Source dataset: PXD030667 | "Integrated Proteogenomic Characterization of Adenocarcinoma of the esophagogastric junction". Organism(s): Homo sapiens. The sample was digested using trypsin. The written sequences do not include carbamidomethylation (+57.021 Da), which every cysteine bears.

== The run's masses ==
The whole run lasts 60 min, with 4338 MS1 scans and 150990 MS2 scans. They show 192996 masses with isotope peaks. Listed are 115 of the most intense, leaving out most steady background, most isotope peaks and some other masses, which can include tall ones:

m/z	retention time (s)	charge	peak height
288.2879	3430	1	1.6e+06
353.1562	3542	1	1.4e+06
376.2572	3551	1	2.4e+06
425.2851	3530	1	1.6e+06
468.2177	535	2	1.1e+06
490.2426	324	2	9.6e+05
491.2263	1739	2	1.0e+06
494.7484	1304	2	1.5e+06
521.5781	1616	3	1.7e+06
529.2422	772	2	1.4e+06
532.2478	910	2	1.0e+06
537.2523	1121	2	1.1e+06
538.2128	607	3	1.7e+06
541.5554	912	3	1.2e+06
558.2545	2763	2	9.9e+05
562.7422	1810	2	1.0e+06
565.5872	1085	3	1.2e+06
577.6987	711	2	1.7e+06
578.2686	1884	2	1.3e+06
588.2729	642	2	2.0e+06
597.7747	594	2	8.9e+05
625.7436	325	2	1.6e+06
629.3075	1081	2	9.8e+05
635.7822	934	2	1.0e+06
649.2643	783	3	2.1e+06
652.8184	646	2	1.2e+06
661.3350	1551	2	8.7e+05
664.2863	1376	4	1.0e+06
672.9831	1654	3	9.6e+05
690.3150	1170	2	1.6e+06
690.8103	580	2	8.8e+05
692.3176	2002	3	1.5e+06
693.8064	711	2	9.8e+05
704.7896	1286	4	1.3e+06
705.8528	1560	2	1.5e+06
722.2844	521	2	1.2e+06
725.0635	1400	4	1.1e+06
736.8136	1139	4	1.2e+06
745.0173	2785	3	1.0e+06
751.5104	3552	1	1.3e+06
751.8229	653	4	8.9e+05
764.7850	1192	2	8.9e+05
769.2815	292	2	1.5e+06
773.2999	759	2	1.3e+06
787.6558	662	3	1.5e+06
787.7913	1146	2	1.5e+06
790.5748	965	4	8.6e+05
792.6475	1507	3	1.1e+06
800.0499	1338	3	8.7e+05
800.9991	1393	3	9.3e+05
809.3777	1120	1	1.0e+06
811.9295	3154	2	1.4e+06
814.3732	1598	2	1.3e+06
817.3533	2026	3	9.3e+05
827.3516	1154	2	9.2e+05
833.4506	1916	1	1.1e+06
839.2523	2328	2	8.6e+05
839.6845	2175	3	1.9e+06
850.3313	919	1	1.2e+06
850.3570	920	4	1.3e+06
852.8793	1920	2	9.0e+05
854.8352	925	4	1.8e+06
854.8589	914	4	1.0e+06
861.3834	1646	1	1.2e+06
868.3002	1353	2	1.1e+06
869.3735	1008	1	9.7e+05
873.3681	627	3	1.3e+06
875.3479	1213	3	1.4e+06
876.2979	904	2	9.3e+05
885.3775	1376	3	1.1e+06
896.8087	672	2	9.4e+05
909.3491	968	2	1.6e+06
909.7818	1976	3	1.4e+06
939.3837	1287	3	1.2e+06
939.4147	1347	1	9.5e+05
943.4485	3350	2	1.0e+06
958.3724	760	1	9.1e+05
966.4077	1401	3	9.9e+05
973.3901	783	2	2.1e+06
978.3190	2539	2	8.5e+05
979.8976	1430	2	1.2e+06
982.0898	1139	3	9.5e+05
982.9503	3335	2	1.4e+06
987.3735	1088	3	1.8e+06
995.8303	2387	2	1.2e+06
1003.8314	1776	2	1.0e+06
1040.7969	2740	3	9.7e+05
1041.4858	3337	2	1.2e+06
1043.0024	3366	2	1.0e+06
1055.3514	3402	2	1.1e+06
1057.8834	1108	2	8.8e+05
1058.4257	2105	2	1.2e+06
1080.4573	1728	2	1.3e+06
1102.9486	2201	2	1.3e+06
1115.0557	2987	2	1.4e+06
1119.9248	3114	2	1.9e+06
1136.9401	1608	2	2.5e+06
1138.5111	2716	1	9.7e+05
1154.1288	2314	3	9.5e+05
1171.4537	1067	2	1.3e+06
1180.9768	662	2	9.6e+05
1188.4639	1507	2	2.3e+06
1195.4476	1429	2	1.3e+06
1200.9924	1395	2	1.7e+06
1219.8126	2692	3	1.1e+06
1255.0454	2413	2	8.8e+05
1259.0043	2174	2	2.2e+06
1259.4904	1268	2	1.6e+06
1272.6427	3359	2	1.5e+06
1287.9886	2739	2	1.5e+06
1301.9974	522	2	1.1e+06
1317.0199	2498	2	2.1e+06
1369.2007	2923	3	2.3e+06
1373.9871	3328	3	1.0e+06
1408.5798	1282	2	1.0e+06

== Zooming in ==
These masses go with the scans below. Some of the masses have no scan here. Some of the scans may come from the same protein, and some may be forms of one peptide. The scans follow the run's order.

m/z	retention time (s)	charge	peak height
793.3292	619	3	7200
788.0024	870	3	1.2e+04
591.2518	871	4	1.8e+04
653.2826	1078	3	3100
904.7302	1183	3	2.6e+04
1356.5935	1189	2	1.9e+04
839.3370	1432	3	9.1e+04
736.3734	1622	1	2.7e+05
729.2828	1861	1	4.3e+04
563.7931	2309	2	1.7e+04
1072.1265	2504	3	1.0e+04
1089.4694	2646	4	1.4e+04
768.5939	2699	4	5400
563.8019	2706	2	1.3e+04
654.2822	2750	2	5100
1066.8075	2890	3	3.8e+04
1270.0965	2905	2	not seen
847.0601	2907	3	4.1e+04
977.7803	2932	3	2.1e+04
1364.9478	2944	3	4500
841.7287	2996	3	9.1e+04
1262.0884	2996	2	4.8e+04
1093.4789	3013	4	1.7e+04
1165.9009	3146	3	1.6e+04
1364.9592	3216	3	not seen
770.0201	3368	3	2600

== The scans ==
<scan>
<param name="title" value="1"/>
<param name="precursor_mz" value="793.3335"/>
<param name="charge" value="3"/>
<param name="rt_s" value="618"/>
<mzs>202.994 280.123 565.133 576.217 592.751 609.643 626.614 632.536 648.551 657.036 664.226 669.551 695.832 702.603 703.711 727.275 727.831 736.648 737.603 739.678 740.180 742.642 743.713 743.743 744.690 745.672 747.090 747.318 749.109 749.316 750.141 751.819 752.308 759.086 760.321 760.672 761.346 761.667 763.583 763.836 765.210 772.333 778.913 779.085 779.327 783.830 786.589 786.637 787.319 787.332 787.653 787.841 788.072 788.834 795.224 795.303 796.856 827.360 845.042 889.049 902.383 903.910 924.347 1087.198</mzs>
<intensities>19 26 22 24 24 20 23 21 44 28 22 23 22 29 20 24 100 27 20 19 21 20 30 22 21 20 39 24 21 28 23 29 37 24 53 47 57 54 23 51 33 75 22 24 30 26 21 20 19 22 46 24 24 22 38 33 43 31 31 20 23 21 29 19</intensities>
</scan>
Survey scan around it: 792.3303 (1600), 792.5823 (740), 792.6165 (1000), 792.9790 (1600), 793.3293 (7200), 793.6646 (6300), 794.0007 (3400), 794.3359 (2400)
Candidate sequences:
1. NRHS(ph)PDHPGM(ox)GSSQASSSSSLR | 60%
Source protein: Mediator of RNA polymerase II transcription subunit 19 (MED19, A0JLT2), if the peptide is right
Peak labels:
592.75	b11-H3PO4^2
695.83	y15-CH4SO^2
727.83	y15^2
760.67	precursor-H3PO4^3
779.33	b15-H3PO4^2
787.33	precursor-H2O^3
787.65	precursor-NH3^3
787.84	y16-NH3^2
902.38	y18^2
924.35	b7

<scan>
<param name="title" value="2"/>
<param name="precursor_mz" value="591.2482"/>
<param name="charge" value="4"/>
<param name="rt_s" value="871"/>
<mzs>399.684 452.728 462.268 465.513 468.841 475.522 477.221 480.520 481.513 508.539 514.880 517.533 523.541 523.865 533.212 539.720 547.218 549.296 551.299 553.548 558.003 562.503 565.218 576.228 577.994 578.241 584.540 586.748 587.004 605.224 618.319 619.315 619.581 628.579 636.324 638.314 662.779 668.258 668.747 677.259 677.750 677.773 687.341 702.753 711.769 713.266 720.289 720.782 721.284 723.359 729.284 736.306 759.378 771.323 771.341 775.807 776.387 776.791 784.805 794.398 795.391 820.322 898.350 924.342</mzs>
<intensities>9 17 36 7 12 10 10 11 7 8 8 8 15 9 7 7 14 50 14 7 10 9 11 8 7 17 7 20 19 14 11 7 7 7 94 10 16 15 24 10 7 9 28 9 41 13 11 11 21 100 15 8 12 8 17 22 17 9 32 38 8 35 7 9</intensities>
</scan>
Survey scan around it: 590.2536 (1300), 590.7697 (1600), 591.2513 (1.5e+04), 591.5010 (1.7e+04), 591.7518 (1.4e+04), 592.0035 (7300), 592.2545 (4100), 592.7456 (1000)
Candidate sequences:
1. NRHS(ph)PDHPGMGSSQASSSSSLR | 90%
Source protein: Mediator of RNA polymerase II transcription subunit 19 (MED19, A0JLT2)
Peak labels:
452.73	y9-H2O^2
462.27	y4
523.54	b14^3
539.72	b9^2
547.22	b15^3
549.30	y5
576.23	b16^3
586.75	precursor-H2O^4
587.00	precursor-NH3^4
605.22	b10^2
618.32	y6-H2O
636.32	y6
668.26	b12-H2O^2
668.75	b12-NH3^2
677.26	b12^2
711.77	b13-H2O^2
720.78	b13^2
723.36	y7
771.34	b15-H3PO4^2
775.81	b14-H2O^2
776.39	y8-H2O
784.81	b14^2
794.40	y8
820.32	b15^2
898.35	b17-H2O^2
924.34	b7

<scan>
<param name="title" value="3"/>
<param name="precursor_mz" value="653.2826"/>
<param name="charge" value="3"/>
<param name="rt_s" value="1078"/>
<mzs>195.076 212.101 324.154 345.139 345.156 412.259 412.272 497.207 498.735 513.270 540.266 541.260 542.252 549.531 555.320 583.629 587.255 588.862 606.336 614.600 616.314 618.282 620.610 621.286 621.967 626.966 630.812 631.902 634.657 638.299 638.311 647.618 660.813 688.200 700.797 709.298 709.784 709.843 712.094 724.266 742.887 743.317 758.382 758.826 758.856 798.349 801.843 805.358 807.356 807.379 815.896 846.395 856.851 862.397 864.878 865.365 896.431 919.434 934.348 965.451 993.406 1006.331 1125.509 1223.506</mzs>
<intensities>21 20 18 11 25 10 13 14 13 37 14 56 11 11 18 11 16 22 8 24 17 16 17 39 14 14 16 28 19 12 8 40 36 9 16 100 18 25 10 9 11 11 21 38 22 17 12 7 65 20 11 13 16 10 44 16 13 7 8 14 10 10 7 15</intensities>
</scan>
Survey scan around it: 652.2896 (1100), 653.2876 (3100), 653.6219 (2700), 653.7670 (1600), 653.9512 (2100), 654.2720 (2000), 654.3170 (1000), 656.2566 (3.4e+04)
Candidate sequences:
1. TQDPVPPETPSDS(ph)DHKK | 60%
2. TQDPVPPETPS(ph)DSDHKK | 40%
Too few site-determining ions to place the modification firmly.
Source protein: Mediator of RNA polymerase II transcription subunit 19 (MED19, A0JLT2)
Peak labels (first sequence):
212.10	b2-H2O
324.15	int(PPE)
345.14	b3
412.27	y3
497.21	y8^2
498.74	y9-H3PO4^2
541.26	b5
621.29	b6-NH3
638.31	b6
647.62	precursor-NH3^3
700.80	y12-NH3^2
709.30	y12^2
709.84	y13-H3PO4^2
758.38	y14-H3PO4^2
758.83	y13^2
798.35	y14-H2O^2
807.36	y14^2
815.90	y15-H3PO4^2
846.40	b8-H2O
864.88	y15^2
965.45	b9
993.41	y8
1125.51	y10-H3PO4
1223.51	y10

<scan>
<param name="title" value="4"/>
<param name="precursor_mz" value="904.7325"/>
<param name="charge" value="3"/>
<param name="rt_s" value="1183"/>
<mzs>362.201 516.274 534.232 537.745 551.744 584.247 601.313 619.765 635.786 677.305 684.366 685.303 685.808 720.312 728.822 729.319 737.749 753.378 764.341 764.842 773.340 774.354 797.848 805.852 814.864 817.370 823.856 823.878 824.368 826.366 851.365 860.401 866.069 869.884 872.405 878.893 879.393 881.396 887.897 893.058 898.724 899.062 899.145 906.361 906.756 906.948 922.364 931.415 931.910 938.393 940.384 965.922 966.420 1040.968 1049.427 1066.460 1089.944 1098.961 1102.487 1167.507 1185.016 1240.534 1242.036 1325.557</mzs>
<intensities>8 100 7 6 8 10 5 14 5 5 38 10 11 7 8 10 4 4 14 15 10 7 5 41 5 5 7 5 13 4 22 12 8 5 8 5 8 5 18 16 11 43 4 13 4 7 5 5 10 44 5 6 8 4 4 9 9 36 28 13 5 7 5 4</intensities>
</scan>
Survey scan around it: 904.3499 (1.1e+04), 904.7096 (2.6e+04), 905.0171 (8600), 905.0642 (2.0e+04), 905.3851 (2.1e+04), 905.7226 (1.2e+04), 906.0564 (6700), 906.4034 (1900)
Candidate sequences:
1. TEIKEEEDQPSTSATQSS(ph)PAPGQSK | 99%
Source protein: Histone acetyltransferase p300 (EP300, Q09472)
Peak labels:
362.20	y3
516.27	y5
551.74	b9^2
584.25	y11^2
601.31	b5
619.77	y12^2
684.37	y7
685.30	b12-H2O^2
685.81	b12-NH3^2
728.82	b13-H2O^2
729.32	b13-NH3^2
753.38	y8-H3PO4
764.34	b14-H2O^2
764.84	b14-NH3^2
773.34	b14^2
805.85	y16^2
814.86	b15-H2O^2
823.88	b15^2
851.37	y8
869.88	y17^2
878.89	b16-H2O^2
879.39	b16-NH3^2
887.90	b16^2
898.72	precursor-H2O^3
899.06	precursor-NH3^3
931.42	b17^2
931.91	b17^2+i
938.39	y9
965.92	b18-H3PO4^2
966.42	b18-H3PO4^2+i
1049.43	y10-NH3
1066.46	y10
1089.94	b20-H2O^2
1098.96	b20^2
1102.49	b9
1167.51	y11
1185.02	y22^2
1325.56	y13

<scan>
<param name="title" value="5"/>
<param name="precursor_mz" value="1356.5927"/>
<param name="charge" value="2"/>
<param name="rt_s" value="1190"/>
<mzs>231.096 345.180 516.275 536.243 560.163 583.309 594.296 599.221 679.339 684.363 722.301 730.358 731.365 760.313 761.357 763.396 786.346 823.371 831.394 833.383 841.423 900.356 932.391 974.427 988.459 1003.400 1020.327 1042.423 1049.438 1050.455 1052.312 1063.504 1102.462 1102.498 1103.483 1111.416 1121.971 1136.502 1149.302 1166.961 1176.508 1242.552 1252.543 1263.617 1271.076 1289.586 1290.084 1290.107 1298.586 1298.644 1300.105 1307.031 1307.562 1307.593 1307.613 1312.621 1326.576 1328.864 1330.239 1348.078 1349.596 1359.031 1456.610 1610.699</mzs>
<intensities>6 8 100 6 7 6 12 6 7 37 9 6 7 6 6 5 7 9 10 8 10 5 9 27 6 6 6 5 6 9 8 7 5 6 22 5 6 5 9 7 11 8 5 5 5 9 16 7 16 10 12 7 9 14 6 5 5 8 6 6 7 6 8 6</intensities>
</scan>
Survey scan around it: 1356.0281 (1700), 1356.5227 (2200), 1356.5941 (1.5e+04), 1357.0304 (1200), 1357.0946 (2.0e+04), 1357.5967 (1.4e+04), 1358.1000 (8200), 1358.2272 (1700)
Candidate sequences:
1. TEIKEEEDQPSTSATQSS(ph)PAPGQSK | 65%
2. TEIKEEEDQPSTS(ph)ATQSSPAPGQSK | 5%
3. TEIKEEEDQPSTSATQS(ph)SPAPGQSK | 5%
Too few site-determining ions to place the modification firmly.
Source protein: Histone acetyltransferase p300 (EP300, Q09472), if the peptide is right
Peak labels (first sequence):
231.10	b2
516.28	y5
583.31	b5-H2O
684.36	y7
730.36	b6
974.43	b8
1307.56	y13-H2O
1307.61	precursor-H3PO4^2
1348.08	precursor-NH3^2
1610.70	y16

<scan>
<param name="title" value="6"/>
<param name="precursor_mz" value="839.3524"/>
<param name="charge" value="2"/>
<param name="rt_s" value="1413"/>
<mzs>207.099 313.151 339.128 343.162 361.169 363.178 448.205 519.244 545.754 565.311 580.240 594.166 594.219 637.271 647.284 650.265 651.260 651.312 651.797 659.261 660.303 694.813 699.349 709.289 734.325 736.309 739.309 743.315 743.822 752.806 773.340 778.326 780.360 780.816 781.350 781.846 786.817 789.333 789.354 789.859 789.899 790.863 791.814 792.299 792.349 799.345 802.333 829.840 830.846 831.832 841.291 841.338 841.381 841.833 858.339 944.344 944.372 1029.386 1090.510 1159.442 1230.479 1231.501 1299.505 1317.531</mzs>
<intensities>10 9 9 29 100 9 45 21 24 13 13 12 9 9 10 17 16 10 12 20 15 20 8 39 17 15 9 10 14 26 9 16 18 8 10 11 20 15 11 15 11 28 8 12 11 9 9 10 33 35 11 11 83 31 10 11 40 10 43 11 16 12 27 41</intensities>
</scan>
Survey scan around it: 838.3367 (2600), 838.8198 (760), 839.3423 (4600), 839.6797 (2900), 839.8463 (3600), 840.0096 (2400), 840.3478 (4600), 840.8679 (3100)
Candidate sequences:
1. SMAHS(ph)PGPVSQASPGTS | 75%
2. S(ph)MAHSPGPVSQASPGTS | 20%
Too few site-determining ions to place the modification firmly.
Source protein: [F-actin]-monooxygenase MICAL1 (MICAL1, Q8TDZ2)
Peak labels (first sequence):
207.10	y2
313.15	int(ASPG)
343.16	y4-H2O
361.17	y4
448.21	y5
519.24	y6
580.24	b11^2
594.17	b5
650.27	b7-H3PO4
659.26	b13^2
734.33	y8
736.31	b15^2
778.33	b16-NH3^2
786.82	b16^2
830.85	precursor-NH3^2
944.37	b9
1159.44	b11
1230.48	b12
1299.51	b13-H2O
1317.53	b13

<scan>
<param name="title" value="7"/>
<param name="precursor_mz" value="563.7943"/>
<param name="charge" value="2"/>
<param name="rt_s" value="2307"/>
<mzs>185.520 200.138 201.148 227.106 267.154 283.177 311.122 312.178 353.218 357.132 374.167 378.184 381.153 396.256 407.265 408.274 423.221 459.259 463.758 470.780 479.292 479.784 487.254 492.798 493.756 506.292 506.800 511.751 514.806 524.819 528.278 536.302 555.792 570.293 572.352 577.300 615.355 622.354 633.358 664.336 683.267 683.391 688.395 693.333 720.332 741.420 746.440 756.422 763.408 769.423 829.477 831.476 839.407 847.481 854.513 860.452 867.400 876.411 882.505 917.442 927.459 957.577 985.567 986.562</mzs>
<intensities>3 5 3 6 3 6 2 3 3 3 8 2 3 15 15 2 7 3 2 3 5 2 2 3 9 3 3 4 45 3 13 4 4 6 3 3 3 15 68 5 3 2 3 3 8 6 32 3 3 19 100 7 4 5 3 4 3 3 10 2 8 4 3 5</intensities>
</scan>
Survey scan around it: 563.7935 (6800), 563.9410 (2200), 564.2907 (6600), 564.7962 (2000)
Candidate sequences:
1. AKT(ph)LPEFIK | 99%
Source protein: Protein THEMIS2 (THEMIS2, Q5TEJ8)
Peak labels:
200.14	b2
283.18	b3-H3PO4
374.17	int(PEF)
381.15	b3
396.26	b4-H3PO4
407.27	y3
479.29	y8-H3PO4^2
487.25	int(LPEF)
514.81	precursor-H3PO4^2
528.28	y8^2
536.30	y4
615.36	y5-H2O
622.35	b6-H3PO4
633.36	y5
720.33	b6
746.44	y6
769.42	b7-H3PO4
829.48	y7-H3PO4
839.41	a7
867.40	b7
882.51	b8-H3PO4
927.46	y7
957.58	y8-H3PO4

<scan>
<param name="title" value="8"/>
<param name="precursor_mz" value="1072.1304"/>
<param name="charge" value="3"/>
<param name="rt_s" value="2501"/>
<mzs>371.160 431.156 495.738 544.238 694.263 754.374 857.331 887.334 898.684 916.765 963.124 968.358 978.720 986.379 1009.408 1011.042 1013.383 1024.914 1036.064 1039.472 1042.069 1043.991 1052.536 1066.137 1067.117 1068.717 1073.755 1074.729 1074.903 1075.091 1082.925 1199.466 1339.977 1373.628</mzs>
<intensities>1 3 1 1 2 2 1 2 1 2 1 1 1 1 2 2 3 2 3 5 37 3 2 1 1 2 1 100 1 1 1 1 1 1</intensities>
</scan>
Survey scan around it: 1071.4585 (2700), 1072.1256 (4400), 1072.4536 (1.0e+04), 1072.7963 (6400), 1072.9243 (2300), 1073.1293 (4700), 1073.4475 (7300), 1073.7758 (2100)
Candidate sequences:
1. TEAS(ph)PESM(ox)LSPSHGSNPIEDPLEAETQHK | 35%
2. TEASPESM(ox)LS(ph)PSHGSNPIEDPLEAETQHK | 10%
Too few site-determining ions to place the modification firmly.
Source protein: Isoform 2 of Bromodomain-containing protein 8 (BRD8, Q9H0E9-2) (or a close relative), if the peptide is right
Peak labels (first sequence):
371.16	b4-H3PO4
1039.47	precursor-H3PO4^3
1052.54	y9
1066.14	precursor-H2O^3
1373.63	y25^2

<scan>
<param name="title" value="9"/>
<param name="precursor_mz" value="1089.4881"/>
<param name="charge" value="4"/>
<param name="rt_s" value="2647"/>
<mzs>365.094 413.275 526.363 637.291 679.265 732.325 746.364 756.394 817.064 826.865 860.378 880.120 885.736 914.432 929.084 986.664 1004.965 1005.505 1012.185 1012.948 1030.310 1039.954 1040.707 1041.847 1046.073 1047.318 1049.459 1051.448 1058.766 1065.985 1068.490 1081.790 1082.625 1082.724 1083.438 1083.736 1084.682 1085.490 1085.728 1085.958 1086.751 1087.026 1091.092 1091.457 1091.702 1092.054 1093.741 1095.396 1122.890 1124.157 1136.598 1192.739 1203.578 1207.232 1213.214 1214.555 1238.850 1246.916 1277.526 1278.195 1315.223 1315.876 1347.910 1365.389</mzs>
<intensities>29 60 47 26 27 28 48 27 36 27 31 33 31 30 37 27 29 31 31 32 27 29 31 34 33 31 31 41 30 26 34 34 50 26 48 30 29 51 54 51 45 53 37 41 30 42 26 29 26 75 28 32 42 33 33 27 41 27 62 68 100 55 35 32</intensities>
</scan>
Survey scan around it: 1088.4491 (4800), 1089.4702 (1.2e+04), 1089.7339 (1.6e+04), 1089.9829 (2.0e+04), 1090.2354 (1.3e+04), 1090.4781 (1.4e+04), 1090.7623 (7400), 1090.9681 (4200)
Candidate sequences: no reliable match

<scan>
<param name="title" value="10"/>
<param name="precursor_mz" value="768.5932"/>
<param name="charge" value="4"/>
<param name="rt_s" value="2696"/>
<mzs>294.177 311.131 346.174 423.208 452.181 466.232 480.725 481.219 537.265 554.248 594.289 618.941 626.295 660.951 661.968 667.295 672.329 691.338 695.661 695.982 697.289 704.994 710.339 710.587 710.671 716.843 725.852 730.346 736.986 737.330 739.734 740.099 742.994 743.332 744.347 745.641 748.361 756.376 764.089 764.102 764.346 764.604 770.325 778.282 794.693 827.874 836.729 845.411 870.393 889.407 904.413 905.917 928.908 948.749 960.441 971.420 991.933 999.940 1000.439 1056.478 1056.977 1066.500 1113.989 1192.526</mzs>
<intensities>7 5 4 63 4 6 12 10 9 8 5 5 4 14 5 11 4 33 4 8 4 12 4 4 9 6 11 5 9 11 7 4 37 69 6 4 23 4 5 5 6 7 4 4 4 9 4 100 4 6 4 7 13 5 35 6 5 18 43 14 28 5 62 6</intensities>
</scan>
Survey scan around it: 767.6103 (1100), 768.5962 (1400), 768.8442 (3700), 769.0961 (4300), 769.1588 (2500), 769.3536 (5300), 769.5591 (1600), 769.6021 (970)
Candidate sequences:
1. GHQVHKS(ph)WPLSISDSDSGLDPGPGAGDFK | 80%
2. GHQVHKSWPLS(ph)ISDSDSGLDPGPGAGDFK | 10%
Too few site-determining ions to place the modification firmly.
Source protein: Rho GTPase-activating protein 45 (ARHGAP45, Q92619)
Peak labels (first sequence):
294.18	y2
346.17	y7^2
423.21	y9^2
466.23	y4
480.73	y10^2
537.27	y5
594.29	y6
618.94	b16^3
691.34	y7
716.84	b12-H2O^2
725.85	b12^2
730.35	y8-H2O
742.99	b20^3
743.33	b20^3+i
748.36	y8
756.38	b7-H3PO4
764.10	precursor-H2O^4
764.35	precursor-NH3^4
764.60	precursor-NH3^4+i
845.41	y9
870.39	b15^2
960.44	y10
971.42	b17^2
999.94	b18^2
1000.44	b18^2+i
1056.48	b19^2
1056.98	b19^2+i
1113.99	b20^2

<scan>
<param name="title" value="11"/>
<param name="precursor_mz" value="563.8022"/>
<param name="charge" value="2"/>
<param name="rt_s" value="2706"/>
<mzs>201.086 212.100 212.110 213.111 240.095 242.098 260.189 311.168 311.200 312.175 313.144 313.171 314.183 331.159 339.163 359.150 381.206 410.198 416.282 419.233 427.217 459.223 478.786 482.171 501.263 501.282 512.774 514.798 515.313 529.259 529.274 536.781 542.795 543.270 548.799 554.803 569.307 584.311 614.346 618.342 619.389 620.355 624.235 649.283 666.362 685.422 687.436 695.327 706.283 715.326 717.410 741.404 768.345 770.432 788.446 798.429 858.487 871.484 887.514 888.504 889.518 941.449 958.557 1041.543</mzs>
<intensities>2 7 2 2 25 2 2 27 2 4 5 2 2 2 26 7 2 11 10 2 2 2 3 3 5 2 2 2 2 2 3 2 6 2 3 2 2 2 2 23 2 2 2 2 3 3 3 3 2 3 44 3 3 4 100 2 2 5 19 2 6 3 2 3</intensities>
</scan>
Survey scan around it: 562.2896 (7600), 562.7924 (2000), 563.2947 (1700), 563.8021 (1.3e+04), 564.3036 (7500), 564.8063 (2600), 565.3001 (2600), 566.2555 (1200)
Candidate sequences: not identified

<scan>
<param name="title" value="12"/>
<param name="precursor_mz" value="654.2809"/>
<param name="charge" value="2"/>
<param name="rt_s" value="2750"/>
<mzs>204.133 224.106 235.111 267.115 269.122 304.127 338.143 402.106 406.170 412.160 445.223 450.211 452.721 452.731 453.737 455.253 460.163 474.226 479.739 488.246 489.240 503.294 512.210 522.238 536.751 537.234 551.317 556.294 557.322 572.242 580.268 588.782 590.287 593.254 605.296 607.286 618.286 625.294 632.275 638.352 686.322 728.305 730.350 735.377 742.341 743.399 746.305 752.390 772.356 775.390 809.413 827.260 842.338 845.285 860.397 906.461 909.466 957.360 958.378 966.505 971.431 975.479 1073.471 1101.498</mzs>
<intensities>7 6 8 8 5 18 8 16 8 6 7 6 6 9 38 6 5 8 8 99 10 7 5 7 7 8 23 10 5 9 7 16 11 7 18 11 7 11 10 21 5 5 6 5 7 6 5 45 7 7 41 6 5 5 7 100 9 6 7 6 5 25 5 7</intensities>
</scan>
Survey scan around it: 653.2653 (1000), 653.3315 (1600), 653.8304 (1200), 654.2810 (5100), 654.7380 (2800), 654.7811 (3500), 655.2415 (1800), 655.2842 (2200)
Candidate sequences:
1. SFS(ph)PGNSSLFGK | 99%
Source protein: Nuclear pore complex protein Nup50 (NUP50, Q9UKX7)
Peak labels:
204.13	y2
235.11	b2
269.12	int(PGN)
304.13	b3-H3PO4
402.11	b3
445.22	y9-NH3^2
453.74	y9^2
488.25	y10-H3PO4^2
537.23	y10^2
551.32	y5
572.24	b6-H3PO4
605.30	precursor-H3PO4^2
638.35	y6
735.38	y7-NH3
746.31	b8-H3PO4
752.39	y7
809.41	y8
827.26	b8-NH3
906.46	y9
957.36	b9
975.48	y10-H3PO4
1073.47	y10

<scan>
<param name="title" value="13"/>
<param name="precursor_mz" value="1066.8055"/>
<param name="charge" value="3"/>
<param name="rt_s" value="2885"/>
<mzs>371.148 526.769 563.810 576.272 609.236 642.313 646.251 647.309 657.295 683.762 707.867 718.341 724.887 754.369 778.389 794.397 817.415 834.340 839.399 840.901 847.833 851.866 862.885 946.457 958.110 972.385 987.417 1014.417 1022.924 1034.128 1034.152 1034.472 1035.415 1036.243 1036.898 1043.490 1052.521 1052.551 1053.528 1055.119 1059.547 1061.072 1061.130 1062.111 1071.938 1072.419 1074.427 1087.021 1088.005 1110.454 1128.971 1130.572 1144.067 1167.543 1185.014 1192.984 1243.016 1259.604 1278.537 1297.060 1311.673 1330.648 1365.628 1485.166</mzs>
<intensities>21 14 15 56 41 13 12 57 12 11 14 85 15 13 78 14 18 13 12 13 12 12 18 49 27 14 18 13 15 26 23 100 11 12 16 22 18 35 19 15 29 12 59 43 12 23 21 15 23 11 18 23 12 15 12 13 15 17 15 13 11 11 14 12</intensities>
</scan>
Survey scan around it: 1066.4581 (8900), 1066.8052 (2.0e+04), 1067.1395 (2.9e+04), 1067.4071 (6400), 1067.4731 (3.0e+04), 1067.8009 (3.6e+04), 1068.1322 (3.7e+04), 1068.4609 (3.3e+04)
Candidate sequences:
1. TEAS(ph)PESMLSPSHGSNPIEDPLEAETQHK | 45%
2. T(ph)EASPESMLSPSHGSNPIEDPLEAETQHK | 10%
Too few site-determining ions to place the modification firmly.
Source protein: Isoform 2 of Bromodomain-containing protein 8 (BRD8, Q9H0E9-2) (or a close relative), if the peptide is right
Peak labels (first sequence):
371.15	b4-H3PO4
526.77	y9^2
642.31	y5
1034.15	precursor-H3PO4^3
1034.47	y19-H2O^2
1043.49	y19^2
1052.55	y9
1061.13	precursor-NH3^3
1087.02	y20^2
1167.54	y10
1365.63	y25^2

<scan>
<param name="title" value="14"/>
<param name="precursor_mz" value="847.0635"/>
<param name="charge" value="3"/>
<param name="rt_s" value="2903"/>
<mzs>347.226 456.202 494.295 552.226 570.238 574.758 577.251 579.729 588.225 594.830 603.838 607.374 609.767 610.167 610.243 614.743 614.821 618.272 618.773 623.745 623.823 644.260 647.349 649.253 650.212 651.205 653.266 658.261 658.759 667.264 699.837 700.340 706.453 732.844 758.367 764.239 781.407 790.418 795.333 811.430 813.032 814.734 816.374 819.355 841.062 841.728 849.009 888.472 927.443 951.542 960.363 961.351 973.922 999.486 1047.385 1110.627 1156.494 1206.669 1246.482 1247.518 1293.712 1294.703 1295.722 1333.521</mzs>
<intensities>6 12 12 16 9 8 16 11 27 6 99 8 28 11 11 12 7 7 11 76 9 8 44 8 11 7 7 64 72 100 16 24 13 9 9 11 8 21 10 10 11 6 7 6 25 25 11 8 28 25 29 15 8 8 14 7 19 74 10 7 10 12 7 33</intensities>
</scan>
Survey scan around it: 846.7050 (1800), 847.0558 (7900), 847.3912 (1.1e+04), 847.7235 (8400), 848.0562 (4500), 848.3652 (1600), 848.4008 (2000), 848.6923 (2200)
Candidate sequences:
1. SM(ox)AHS(ph)PGPVSQASPGTSSAVLFLSK | 80%
2. S(ph)M(ox)AHSPGPVSQASPGTSSAVLFLSK | 15%
Too few site-determining ions to place the modification firmly.
Source protein: [F-actin]-monooxygenase MICAL1 (MICAL1, Q8TDZ2)
Peak labels (first sequence):
347.23	y3
494.30	y4
574.76	b12-H3PO4^2
588.23	b11^2
594.83	y12-H2O^2
603.84	y12^2
607.37	y5
610.17	b5
614.74	b12-H2O^2
618.27	b13-H3PO4^2
623.75	b12^2
647.35	y13^2
658.26	b13-H2O^2
658.76	b13-NH3^2
667.26	b13^2
706.45	y6
764.24	b7
781.41	y16-H2O^2
790.42	y16^2
841.06	precursor-H2O^3
888.47	y18^2
951.54	y9
960.36	b9
1047.39	b10
1206.67	y12
1246.48	b12
1293.71	y13
1333.52	b13

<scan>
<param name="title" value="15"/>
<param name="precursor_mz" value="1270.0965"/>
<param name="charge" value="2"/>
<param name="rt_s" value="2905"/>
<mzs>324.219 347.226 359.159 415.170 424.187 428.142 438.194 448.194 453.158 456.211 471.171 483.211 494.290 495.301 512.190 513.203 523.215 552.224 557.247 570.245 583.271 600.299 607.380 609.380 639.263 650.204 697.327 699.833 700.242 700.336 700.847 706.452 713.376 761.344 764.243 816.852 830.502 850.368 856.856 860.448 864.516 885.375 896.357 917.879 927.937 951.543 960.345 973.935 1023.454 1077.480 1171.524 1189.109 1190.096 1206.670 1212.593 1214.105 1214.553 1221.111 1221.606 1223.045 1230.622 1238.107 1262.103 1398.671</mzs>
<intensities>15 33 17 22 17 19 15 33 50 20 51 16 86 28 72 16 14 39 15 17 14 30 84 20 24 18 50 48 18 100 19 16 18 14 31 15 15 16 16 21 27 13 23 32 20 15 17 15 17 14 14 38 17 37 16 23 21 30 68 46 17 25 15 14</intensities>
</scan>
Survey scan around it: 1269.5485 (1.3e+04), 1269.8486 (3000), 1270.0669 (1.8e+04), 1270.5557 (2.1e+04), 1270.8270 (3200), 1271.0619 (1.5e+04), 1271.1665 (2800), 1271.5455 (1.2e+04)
Candidate sequences:
1. S(ph)M(ox)AHSPGPVSQASPGTSSAVLFLSK | 80%
2. SM(ox)AHS(ph)PGPVSQASPGTSSAVLFLSK | 10%
Too few site-determining ions to place the modification firmly.
Source protein: [F-actin]-monooxygenase MICAL1 (MICAL1, Q8TDZ2)
Peak labels (first sequence):
347.23	y3
494.29	y4
512.19	b5-H3PO4
607.38	y5
700.24	b7-CH4SO
706.45	y6
764.24	b7
864.52	y8
951.54	y9
1023.45	b21^2
1077.48	b11-H3PO4
1206.67	y12
1221.11	precursor-H3PO4^2
1221.61	precursor-H3PO4^2+i

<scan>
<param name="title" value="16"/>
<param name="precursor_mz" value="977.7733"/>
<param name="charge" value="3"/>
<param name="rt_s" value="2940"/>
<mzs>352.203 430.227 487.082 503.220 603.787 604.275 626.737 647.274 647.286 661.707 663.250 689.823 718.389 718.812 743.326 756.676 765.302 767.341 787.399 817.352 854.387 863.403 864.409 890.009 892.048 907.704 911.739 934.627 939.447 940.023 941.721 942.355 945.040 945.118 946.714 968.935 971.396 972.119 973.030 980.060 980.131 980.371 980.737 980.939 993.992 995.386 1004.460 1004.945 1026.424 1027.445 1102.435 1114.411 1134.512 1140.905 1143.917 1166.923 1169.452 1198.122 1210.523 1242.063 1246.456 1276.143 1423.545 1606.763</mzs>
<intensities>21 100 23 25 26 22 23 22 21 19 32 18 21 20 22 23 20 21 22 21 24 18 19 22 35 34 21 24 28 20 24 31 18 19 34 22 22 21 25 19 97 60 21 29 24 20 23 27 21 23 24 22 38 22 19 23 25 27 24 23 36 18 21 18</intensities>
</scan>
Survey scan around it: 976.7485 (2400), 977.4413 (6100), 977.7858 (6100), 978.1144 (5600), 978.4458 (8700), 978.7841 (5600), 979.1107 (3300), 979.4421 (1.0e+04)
Candidate sequences: unassigned

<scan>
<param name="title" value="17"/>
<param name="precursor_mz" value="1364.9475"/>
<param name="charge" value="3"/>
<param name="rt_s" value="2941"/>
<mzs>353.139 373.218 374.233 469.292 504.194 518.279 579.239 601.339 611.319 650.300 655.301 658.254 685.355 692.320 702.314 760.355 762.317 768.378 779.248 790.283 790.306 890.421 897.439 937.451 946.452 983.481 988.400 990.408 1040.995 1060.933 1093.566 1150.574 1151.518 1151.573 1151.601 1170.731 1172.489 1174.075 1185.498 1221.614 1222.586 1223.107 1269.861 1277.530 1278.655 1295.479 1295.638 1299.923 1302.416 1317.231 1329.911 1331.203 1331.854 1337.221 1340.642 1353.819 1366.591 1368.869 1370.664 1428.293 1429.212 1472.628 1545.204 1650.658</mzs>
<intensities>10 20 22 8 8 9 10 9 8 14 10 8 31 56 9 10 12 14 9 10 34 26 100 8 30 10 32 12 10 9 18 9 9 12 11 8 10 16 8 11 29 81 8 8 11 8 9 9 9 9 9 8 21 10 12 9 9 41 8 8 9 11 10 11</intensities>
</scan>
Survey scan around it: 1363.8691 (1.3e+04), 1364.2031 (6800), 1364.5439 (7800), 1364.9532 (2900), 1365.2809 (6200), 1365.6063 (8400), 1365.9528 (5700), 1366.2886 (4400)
Candidate sequences:
1. GPES(ph)PELPTPSENSM(ox)PPGLSTPTASQEGAGPVPDPSQPTR | 90%
Source protein: [F-actin]-monooxygenase MICAL1 (MICAL1, Q8TDZ2)
Peak labels:
353.14	b4-H3PO4
373.22	y3
579.24	b6-H3PO4
611.32	y12^2
685.36	y6
692.32	b7-H3PO4
768.38	y15^2
790.31	b7
890.42	b9-H3PO4
897.44	y8
937.45	y19-H2O^2
946.45	y19^2
988.40	b9
1093.57	y10
1150.57	y11
1151.57	y11+i
1172.49	b11
1174.08	y24^2
1221.61	y12
1222.59	y25^2
1278.66	y13

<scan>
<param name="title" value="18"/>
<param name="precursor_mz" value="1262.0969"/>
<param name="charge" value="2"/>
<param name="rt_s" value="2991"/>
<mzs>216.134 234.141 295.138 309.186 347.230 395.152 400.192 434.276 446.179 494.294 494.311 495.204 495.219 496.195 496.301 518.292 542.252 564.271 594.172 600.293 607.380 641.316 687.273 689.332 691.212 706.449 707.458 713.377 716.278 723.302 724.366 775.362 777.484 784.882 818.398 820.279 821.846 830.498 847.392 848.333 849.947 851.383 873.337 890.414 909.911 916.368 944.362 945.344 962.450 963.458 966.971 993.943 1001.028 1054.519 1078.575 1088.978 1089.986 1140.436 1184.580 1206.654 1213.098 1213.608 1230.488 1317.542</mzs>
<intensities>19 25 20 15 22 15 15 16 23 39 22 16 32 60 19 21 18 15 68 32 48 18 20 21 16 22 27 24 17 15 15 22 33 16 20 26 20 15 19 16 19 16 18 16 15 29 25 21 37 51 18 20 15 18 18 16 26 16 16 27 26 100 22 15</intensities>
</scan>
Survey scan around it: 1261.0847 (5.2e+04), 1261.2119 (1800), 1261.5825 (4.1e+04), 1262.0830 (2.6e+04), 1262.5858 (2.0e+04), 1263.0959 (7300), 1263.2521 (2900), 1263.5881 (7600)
Candidate sequences:
1. S(ph)MAHSPGPVSQASPGTSSAVLFLSK | 50%
2. SMAHS(ph)PGPVSQASPGTSSAVLFLSK | 40%
Too few site-determining ions to place the modification firmly.
Source protein: [F-actin]-monooxygenase MICAL1 (MICAL1, Q8TDZ2)
Peak labels (first sequence):
216.13	y2-H2O
234.14	y2
347.23	y3
494.29	y4
496.20	b5-H3PO4
594.17	b5
607.38	y5
706.45	y6
777.48	y7
821.85	b17-NH3^2
909.91	b20-H3PO4^2
916.37	a9
944.36	b9
1088.98	b22^2
1206.65	y12
1213.10	precursor-H3PO4^2
1230.49	b12
1317.54	b13

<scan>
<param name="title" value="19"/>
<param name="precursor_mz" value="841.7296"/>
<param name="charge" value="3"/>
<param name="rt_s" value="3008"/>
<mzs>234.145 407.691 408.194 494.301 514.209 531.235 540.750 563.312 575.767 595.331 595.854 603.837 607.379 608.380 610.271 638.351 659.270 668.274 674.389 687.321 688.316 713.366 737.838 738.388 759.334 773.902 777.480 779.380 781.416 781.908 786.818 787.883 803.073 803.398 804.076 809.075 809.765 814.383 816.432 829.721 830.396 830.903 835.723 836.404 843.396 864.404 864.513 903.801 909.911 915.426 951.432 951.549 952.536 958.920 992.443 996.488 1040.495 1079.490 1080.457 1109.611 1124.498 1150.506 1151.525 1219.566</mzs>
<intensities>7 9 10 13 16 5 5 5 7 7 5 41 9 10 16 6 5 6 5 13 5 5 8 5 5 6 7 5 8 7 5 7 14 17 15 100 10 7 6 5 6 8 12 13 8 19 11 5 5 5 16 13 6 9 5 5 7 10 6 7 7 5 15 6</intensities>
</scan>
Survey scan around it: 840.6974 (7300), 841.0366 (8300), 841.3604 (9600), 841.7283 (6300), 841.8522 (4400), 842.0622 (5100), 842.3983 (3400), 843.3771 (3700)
Candidate sequences:
1. SMAHSPGPVSQAS(ph)PGTSSAVLFLSK | 99%
Source protein: [F-actin]-monooxygenase MICAL1 (MICAL1, Q8TDZ2)
Peak labels:
234.15	y2
494.30	y4
514.21	b5
531.24	b11-H2O^2
575.77	b12^2
595.33	y12-NH3^2
603.84	y12^2
607.38	y5
610.27	b13-H3PO4^2
638.35	y13-H3PO4^2
659.27	b13^2
668.27	b7
687.32	b15-H3PO4^2
737.84	b16-H3PO4^2
777.48	y7
781.42	y16-H3PO4^2
786.82	b16^2
809.08	precursor-H3PO4^3
830.40	y16^2
830.90	y16^2+i
835.72	precursor-H2O^3
836.40	a9
864.40	b9
864.51	y8
909.91	b20-H3PO4^2
951.43	b10
951.55	y9
958.92	b20^2
996.49	y20-H2O^2
1040.50	y21-NH3^2
1079.49	b11
1080.46	b22-NH3^2
1109.61	y11
1219.57	b13-H3PO4

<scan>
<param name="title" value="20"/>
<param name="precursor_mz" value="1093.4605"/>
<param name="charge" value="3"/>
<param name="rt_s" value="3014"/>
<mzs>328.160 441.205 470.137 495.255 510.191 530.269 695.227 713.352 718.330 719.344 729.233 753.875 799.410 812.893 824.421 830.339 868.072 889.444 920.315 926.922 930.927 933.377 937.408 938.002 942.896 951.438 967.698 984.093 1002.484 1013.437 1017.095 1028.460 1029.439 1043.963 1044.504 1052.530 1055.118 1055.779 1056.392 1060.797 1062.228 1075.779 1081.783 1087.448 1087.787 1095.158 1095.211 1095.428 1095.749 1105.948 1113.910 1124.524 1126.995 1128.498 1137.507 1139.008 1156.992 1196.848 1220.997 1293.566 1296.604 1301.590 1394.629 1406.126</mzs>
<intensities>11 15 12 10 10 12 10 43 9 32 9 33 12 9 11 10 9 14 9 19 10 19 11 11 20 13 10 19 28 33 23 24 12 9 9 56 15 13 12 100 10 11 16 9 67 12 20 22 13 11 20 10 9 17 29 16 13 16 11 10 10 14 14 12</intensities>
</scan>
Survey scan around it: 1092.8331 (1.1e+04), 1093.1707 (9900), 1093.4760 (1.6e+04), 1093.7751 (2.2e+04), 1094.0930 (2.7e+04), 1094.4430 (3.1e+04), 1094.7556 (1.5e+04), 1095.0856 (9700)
Candidate sequences:
1. TEAS(ph)PESMLS(ph)PSHGSNPIEDPLEAETQHK | 55%
2. T(ph)EASPESMLS(ph)PSHGSNPIEDPLEAETQHK | 20%
3. TEAS(ph)PESMLSPS(ph)HGSNPIEDPLEAETQHK | 5%
Too few site-determining ions to place the modification firmly.
Source protein: Isoform 2 of Bromodomain-containing protein 8 (BRD8, Q9H0E9-2) (or a close relative), if the peptide is right
Peak labels (first sequence):
495.26	y4-H2O
695.23	b6
713.35	y6
753.88	y13^2
942.90	b18-H3PO4^2
951.44	y17^2
1052.53	y9
1056.39	b19^2
1060.80	precursor-H3PO4^3
1087.45	precursor-H2O^3
1087.79	precursor-NH3^3
1095.43	b10-H3PO4
1113.91	b20^2
1127.00	y20^2
1296.60	y11

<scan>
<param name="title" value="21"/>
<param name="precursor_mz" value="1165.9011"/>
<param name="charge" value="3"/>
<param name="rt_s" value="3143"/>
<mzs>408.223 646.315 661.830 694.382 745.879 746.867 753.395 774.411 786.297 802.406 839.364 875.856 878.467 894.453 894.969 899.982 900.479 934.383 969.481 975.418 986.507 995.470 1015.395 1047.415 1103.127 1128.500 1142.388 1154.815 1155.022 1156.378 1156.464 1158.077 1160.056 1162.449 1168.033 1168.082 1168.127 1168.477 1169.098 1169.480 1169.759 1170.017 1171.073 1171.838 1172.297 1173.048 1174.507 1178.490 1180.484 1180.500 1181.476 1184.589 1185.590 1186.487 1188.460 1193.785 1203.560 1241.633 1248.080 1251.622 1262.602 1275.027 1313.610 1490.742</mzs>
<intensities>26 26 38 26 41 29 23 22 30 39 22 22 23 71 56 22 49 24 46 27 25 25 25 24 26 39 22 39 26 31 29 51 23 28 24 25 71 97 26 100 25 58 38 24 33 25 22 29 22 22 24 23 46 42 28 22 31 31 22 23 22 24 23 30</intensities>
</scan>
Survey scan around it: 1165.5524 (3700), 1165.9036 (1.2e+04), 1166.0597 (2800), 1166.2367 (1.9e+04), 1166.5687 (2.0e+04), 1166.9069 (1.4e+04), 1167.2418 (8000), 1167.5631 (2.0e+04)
Candidate sequences:
1. (pyro)-QTPT(ph)PPTTQLPQQVQPSLPAAPSADQPQQQPR | 50%
2. (pyro)-QT(ph)PTPPTTQLPQQVQPSLPAAPSADQPQQQPR | 25%
3. (pyro)-QTPTPPT(ph)TQLPQQVQPSLPAAPSADQPQQQPR | 5%
4. (pyro)-QTPTPPTT(ph)QLPQQVQPSLPAAPSADQPQQQPR | 5%
Too few site-determining ions to place the modification firmly.
Source protein: Histone acetyltransferase p300 (EP300, Q09472)
Peak labels (first sequence):
661.83	y12^2
745.88	y14^2
753.40	y6
786.30	b7
802.41	y15^2
894.45	y17^2
1015.40	b9
1128.50	b10
1184.59	y22^2
1251.62	y11
1490.74	y14

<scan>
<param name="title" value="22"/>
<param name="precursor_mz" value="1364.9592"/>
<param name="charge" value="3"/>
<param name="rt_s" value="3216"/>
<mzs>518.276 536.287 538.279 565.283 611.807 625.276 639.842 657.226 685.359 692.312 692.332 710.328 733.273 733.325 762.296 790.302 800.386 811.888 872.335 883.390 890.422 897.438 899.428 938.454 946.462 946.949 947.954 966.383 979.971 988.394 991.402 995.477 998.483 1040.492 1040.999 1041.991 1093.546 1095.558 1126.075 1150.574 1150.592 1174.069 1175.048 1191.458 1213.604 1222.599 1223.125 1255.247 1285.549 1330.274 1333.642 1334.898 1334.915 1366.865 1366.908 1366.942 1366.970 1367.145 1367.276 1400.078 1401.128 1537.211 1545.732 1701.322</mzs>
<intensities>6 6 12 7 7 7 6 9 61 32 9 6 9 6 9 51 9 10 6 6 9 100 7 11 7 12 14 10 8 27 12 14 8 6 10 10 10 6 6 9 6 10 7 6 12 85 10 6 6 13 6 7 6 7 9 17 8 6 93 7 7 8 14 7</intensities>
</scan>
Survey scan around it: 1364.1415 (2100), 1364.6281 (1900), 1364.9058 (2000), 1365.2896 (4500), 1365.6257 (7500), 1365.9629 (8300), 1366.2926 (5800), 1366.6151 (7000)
The same precursor as scan 17, but 5 min later. Recurring here: scan 17's b9, y6, y8, y10, y11, y19^2, y24^2 and y25^2.
Candidate sequences:
1. GPES(ph)PELPTPSENSM(ox)PPGLSTPTASQEGAGPVPDPSQPTR | 70%
2. PGES(ph)PELPTPSENSM(ox)PPGLSTPTASQEGAGPVPDPSQPTR | 20%
The peaks leave doubt about the order of one residue pair.
Source protein: [F-actin]-monooxygenase MICAL1 (MICAL1, Q8TDZ2), if the peptide is right
Peak labels (first sequence):
538.28	y10-H2O^2
685.36	y6
692.33	b7-H3PO4
733.27	int(PES(ph)PEL)
790.30	b7
800.39	y7
811.89	y16^2
890.42	b9-H3PO4
897.44	y8
946.46	y19^2
988.39	b9
1040.49	y21^2
1041.00	y21^2+i
1093.55	y10
1150.59	y11
1174.07	y24^2
1213.60	y25-H2O^2
1222.60	y25^2

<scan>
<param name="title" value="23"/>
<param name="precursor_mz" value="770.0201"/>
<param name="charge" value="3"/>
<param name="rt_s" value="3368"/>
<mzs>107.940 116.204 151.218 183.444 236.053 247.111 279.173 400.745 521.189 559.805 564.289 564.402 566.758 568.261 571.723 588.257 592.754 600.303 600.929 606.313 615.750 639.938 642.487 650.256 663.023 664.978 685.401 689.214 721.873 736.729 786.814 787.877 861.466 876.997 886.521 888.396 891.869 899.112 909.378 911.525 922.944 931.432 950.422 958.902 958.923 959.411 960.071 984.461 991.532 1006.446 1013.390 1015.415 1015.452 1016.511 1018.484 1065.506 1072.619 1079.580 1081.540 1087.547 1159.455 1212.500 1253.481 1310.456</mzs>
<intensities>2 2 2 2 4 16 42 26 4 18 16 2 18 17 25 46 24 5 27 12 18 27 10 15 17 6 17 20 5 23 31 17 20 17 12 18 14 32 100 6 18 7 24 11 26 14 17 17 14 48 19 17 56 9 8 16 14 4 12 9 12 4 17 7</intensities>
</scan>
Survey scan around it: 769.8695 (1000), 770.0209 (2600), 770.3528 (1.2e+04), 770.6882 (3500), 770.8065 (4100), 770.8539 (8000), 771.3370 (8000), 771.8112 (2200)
Candidate sequences:
1. SMAHS(ph)PGPVSQASPGTSSAVLFL | 20%
2. S(ph)MAHSPGPVSQASPGTSSAVLFL | 10%
3. SMAHSPGPVS(ph)QASPGTSSAVLFL | 5%
Too few site-determining ions to place the modification firmly.
Source protein: [F-actin]-monooxygenase MICAL1 (MICAL1, Q8TDZ2), if the peptide is right
Peak labels (first sequence):
279.17	y2
566.76	b12-H3PO4^2
571.72	b11-NH3^2
615.75	b12^2
650.26	b13-H2O^2
786.81	b16^2
909.38	b19^2
958.92	b20^2
991.53	y10
1006.45	b21-H2O^2
1013.39	b10-H2O
1015.45	b21^2
1159.46	b11
1212.50	b12-H2O

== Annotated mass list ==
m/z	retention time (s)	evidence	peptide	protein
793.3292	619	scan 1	NRHS(ph)PDHPGM(ox)GSSQASSSSSLR (uncertain)	MED19, if the peptide is right
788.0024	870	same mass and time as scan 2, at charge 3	NRHS(ph)PDHPGMGSSQASSSSSLR	MED19
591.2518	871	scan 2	NRHS(ph)PDHPGMGSSQASSSSSLR	MED19
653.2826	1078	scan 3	TQDPVPPETPSDS(ph)DHKK (site uncertain)	MED19
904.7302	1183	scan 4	TEIKEEEDQPSTSATQSS(ph)PAPGQSK	EP300
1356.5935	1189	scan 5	TEIKEEEDQPSTSATQSS(ph)PAPGQSK (uncertain)	EP300, if the peptide is right
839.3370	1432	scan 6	SMAHS(ph)PGPVSQASPGTS (site uncertain)	MICAL1
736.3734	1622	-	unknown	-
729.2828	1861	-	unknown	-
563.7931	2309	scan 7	AKT(ph)LPEFIK	THEMIS2
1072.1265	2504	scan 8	TEAS(ph)PESM(ox)LSPSHGSNPIEDPLEAETQHK (only a guess)	BRD8 (or a close relative), if the peptide is right
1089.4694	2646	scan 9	unknown	-
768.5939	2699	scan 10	GHQVHKS(ph)WPLSISDSDSGLDPGPGAGDFK (site uncertain)	ARHGAP45
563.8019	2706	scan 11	unknown	-
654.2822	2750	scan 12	SFS(ph)PGNSSLFGK	NUP50
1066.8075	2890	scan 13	TEAS(ph)PESMLSPSHGSNPIEDPLEAETQHK (only a guess)	BRD8 (or a close relative), if the peptide is right
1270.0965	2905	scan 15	S(ph)M(ox)AHSPGPVSQASPGTSSAVLFLSK (site uncertain)	MICAL1
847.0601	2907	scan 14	SM(ox)AHS(ph)PGPVSQASPGTSSAVLFLSK (site uncertain)	MICAL1
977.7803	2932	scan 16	unknown	-
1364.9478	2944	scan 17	GPES(ph)PELPTPSENSM(ox)PPGLSTPTASQEGAGPVPDPSQPTR	MICAL1
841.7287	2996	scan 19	SMAHSPGPVSQAS(ph)PGTSSAVLFLSK	MICAL1
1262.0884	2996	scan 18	S(ph)MAHSPGPVSQASPGTSSAVLFLSK (site uncertain)	MICAL1
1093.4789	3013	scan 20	TEAS(ph)PESMLS(ph)PSHGSNPIEDPLEAETQHK (uncertain)	BRD8 (or a close relative), if the peptide is right
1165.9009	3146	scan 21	(pyro)-QTPT(ph)PPTTQLPQQVQPSLPAAPSADQPQQQPR (site uncertain)	EP300
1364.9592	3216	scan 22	GPES(ph)PELPTPSENSM(ox)PPGLSTPTASQEGAGPVPDPSQPTR (uncertain)	MICAL1, if the peptide is right
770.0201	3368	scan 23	SMAHS(ph)PGPVSQASPGTSSAVLFL (only a guess)	MICAL1, if the peptide is right

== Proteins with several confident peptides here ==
- Scans 2 and 3: 2 peptides of Mediator of RNA polymerase II transcription subunit 19 (MED19, A0JLT2). These scans cover residues 184-200 and 223-244 of its 244 residues. Scan 1 may belong here too.
- Scans 4 and 21: 2 peptides of Histone acetyltransferase p300 (EP300, Q09472). These scans cover residues 884-915 and 1021-1045 of its 2414 residues. Scan 5 may belong here too.
- Scans 6, 14, 15, 17, 18 and 19: 3 peptides of [F-actin]-monooxygenase MICAL1 (MICAL1, Q8TDZ2). These scans cover residues 613-637 and 764-803 of its 1067 residues. Scans 22 and 23 may belong here too.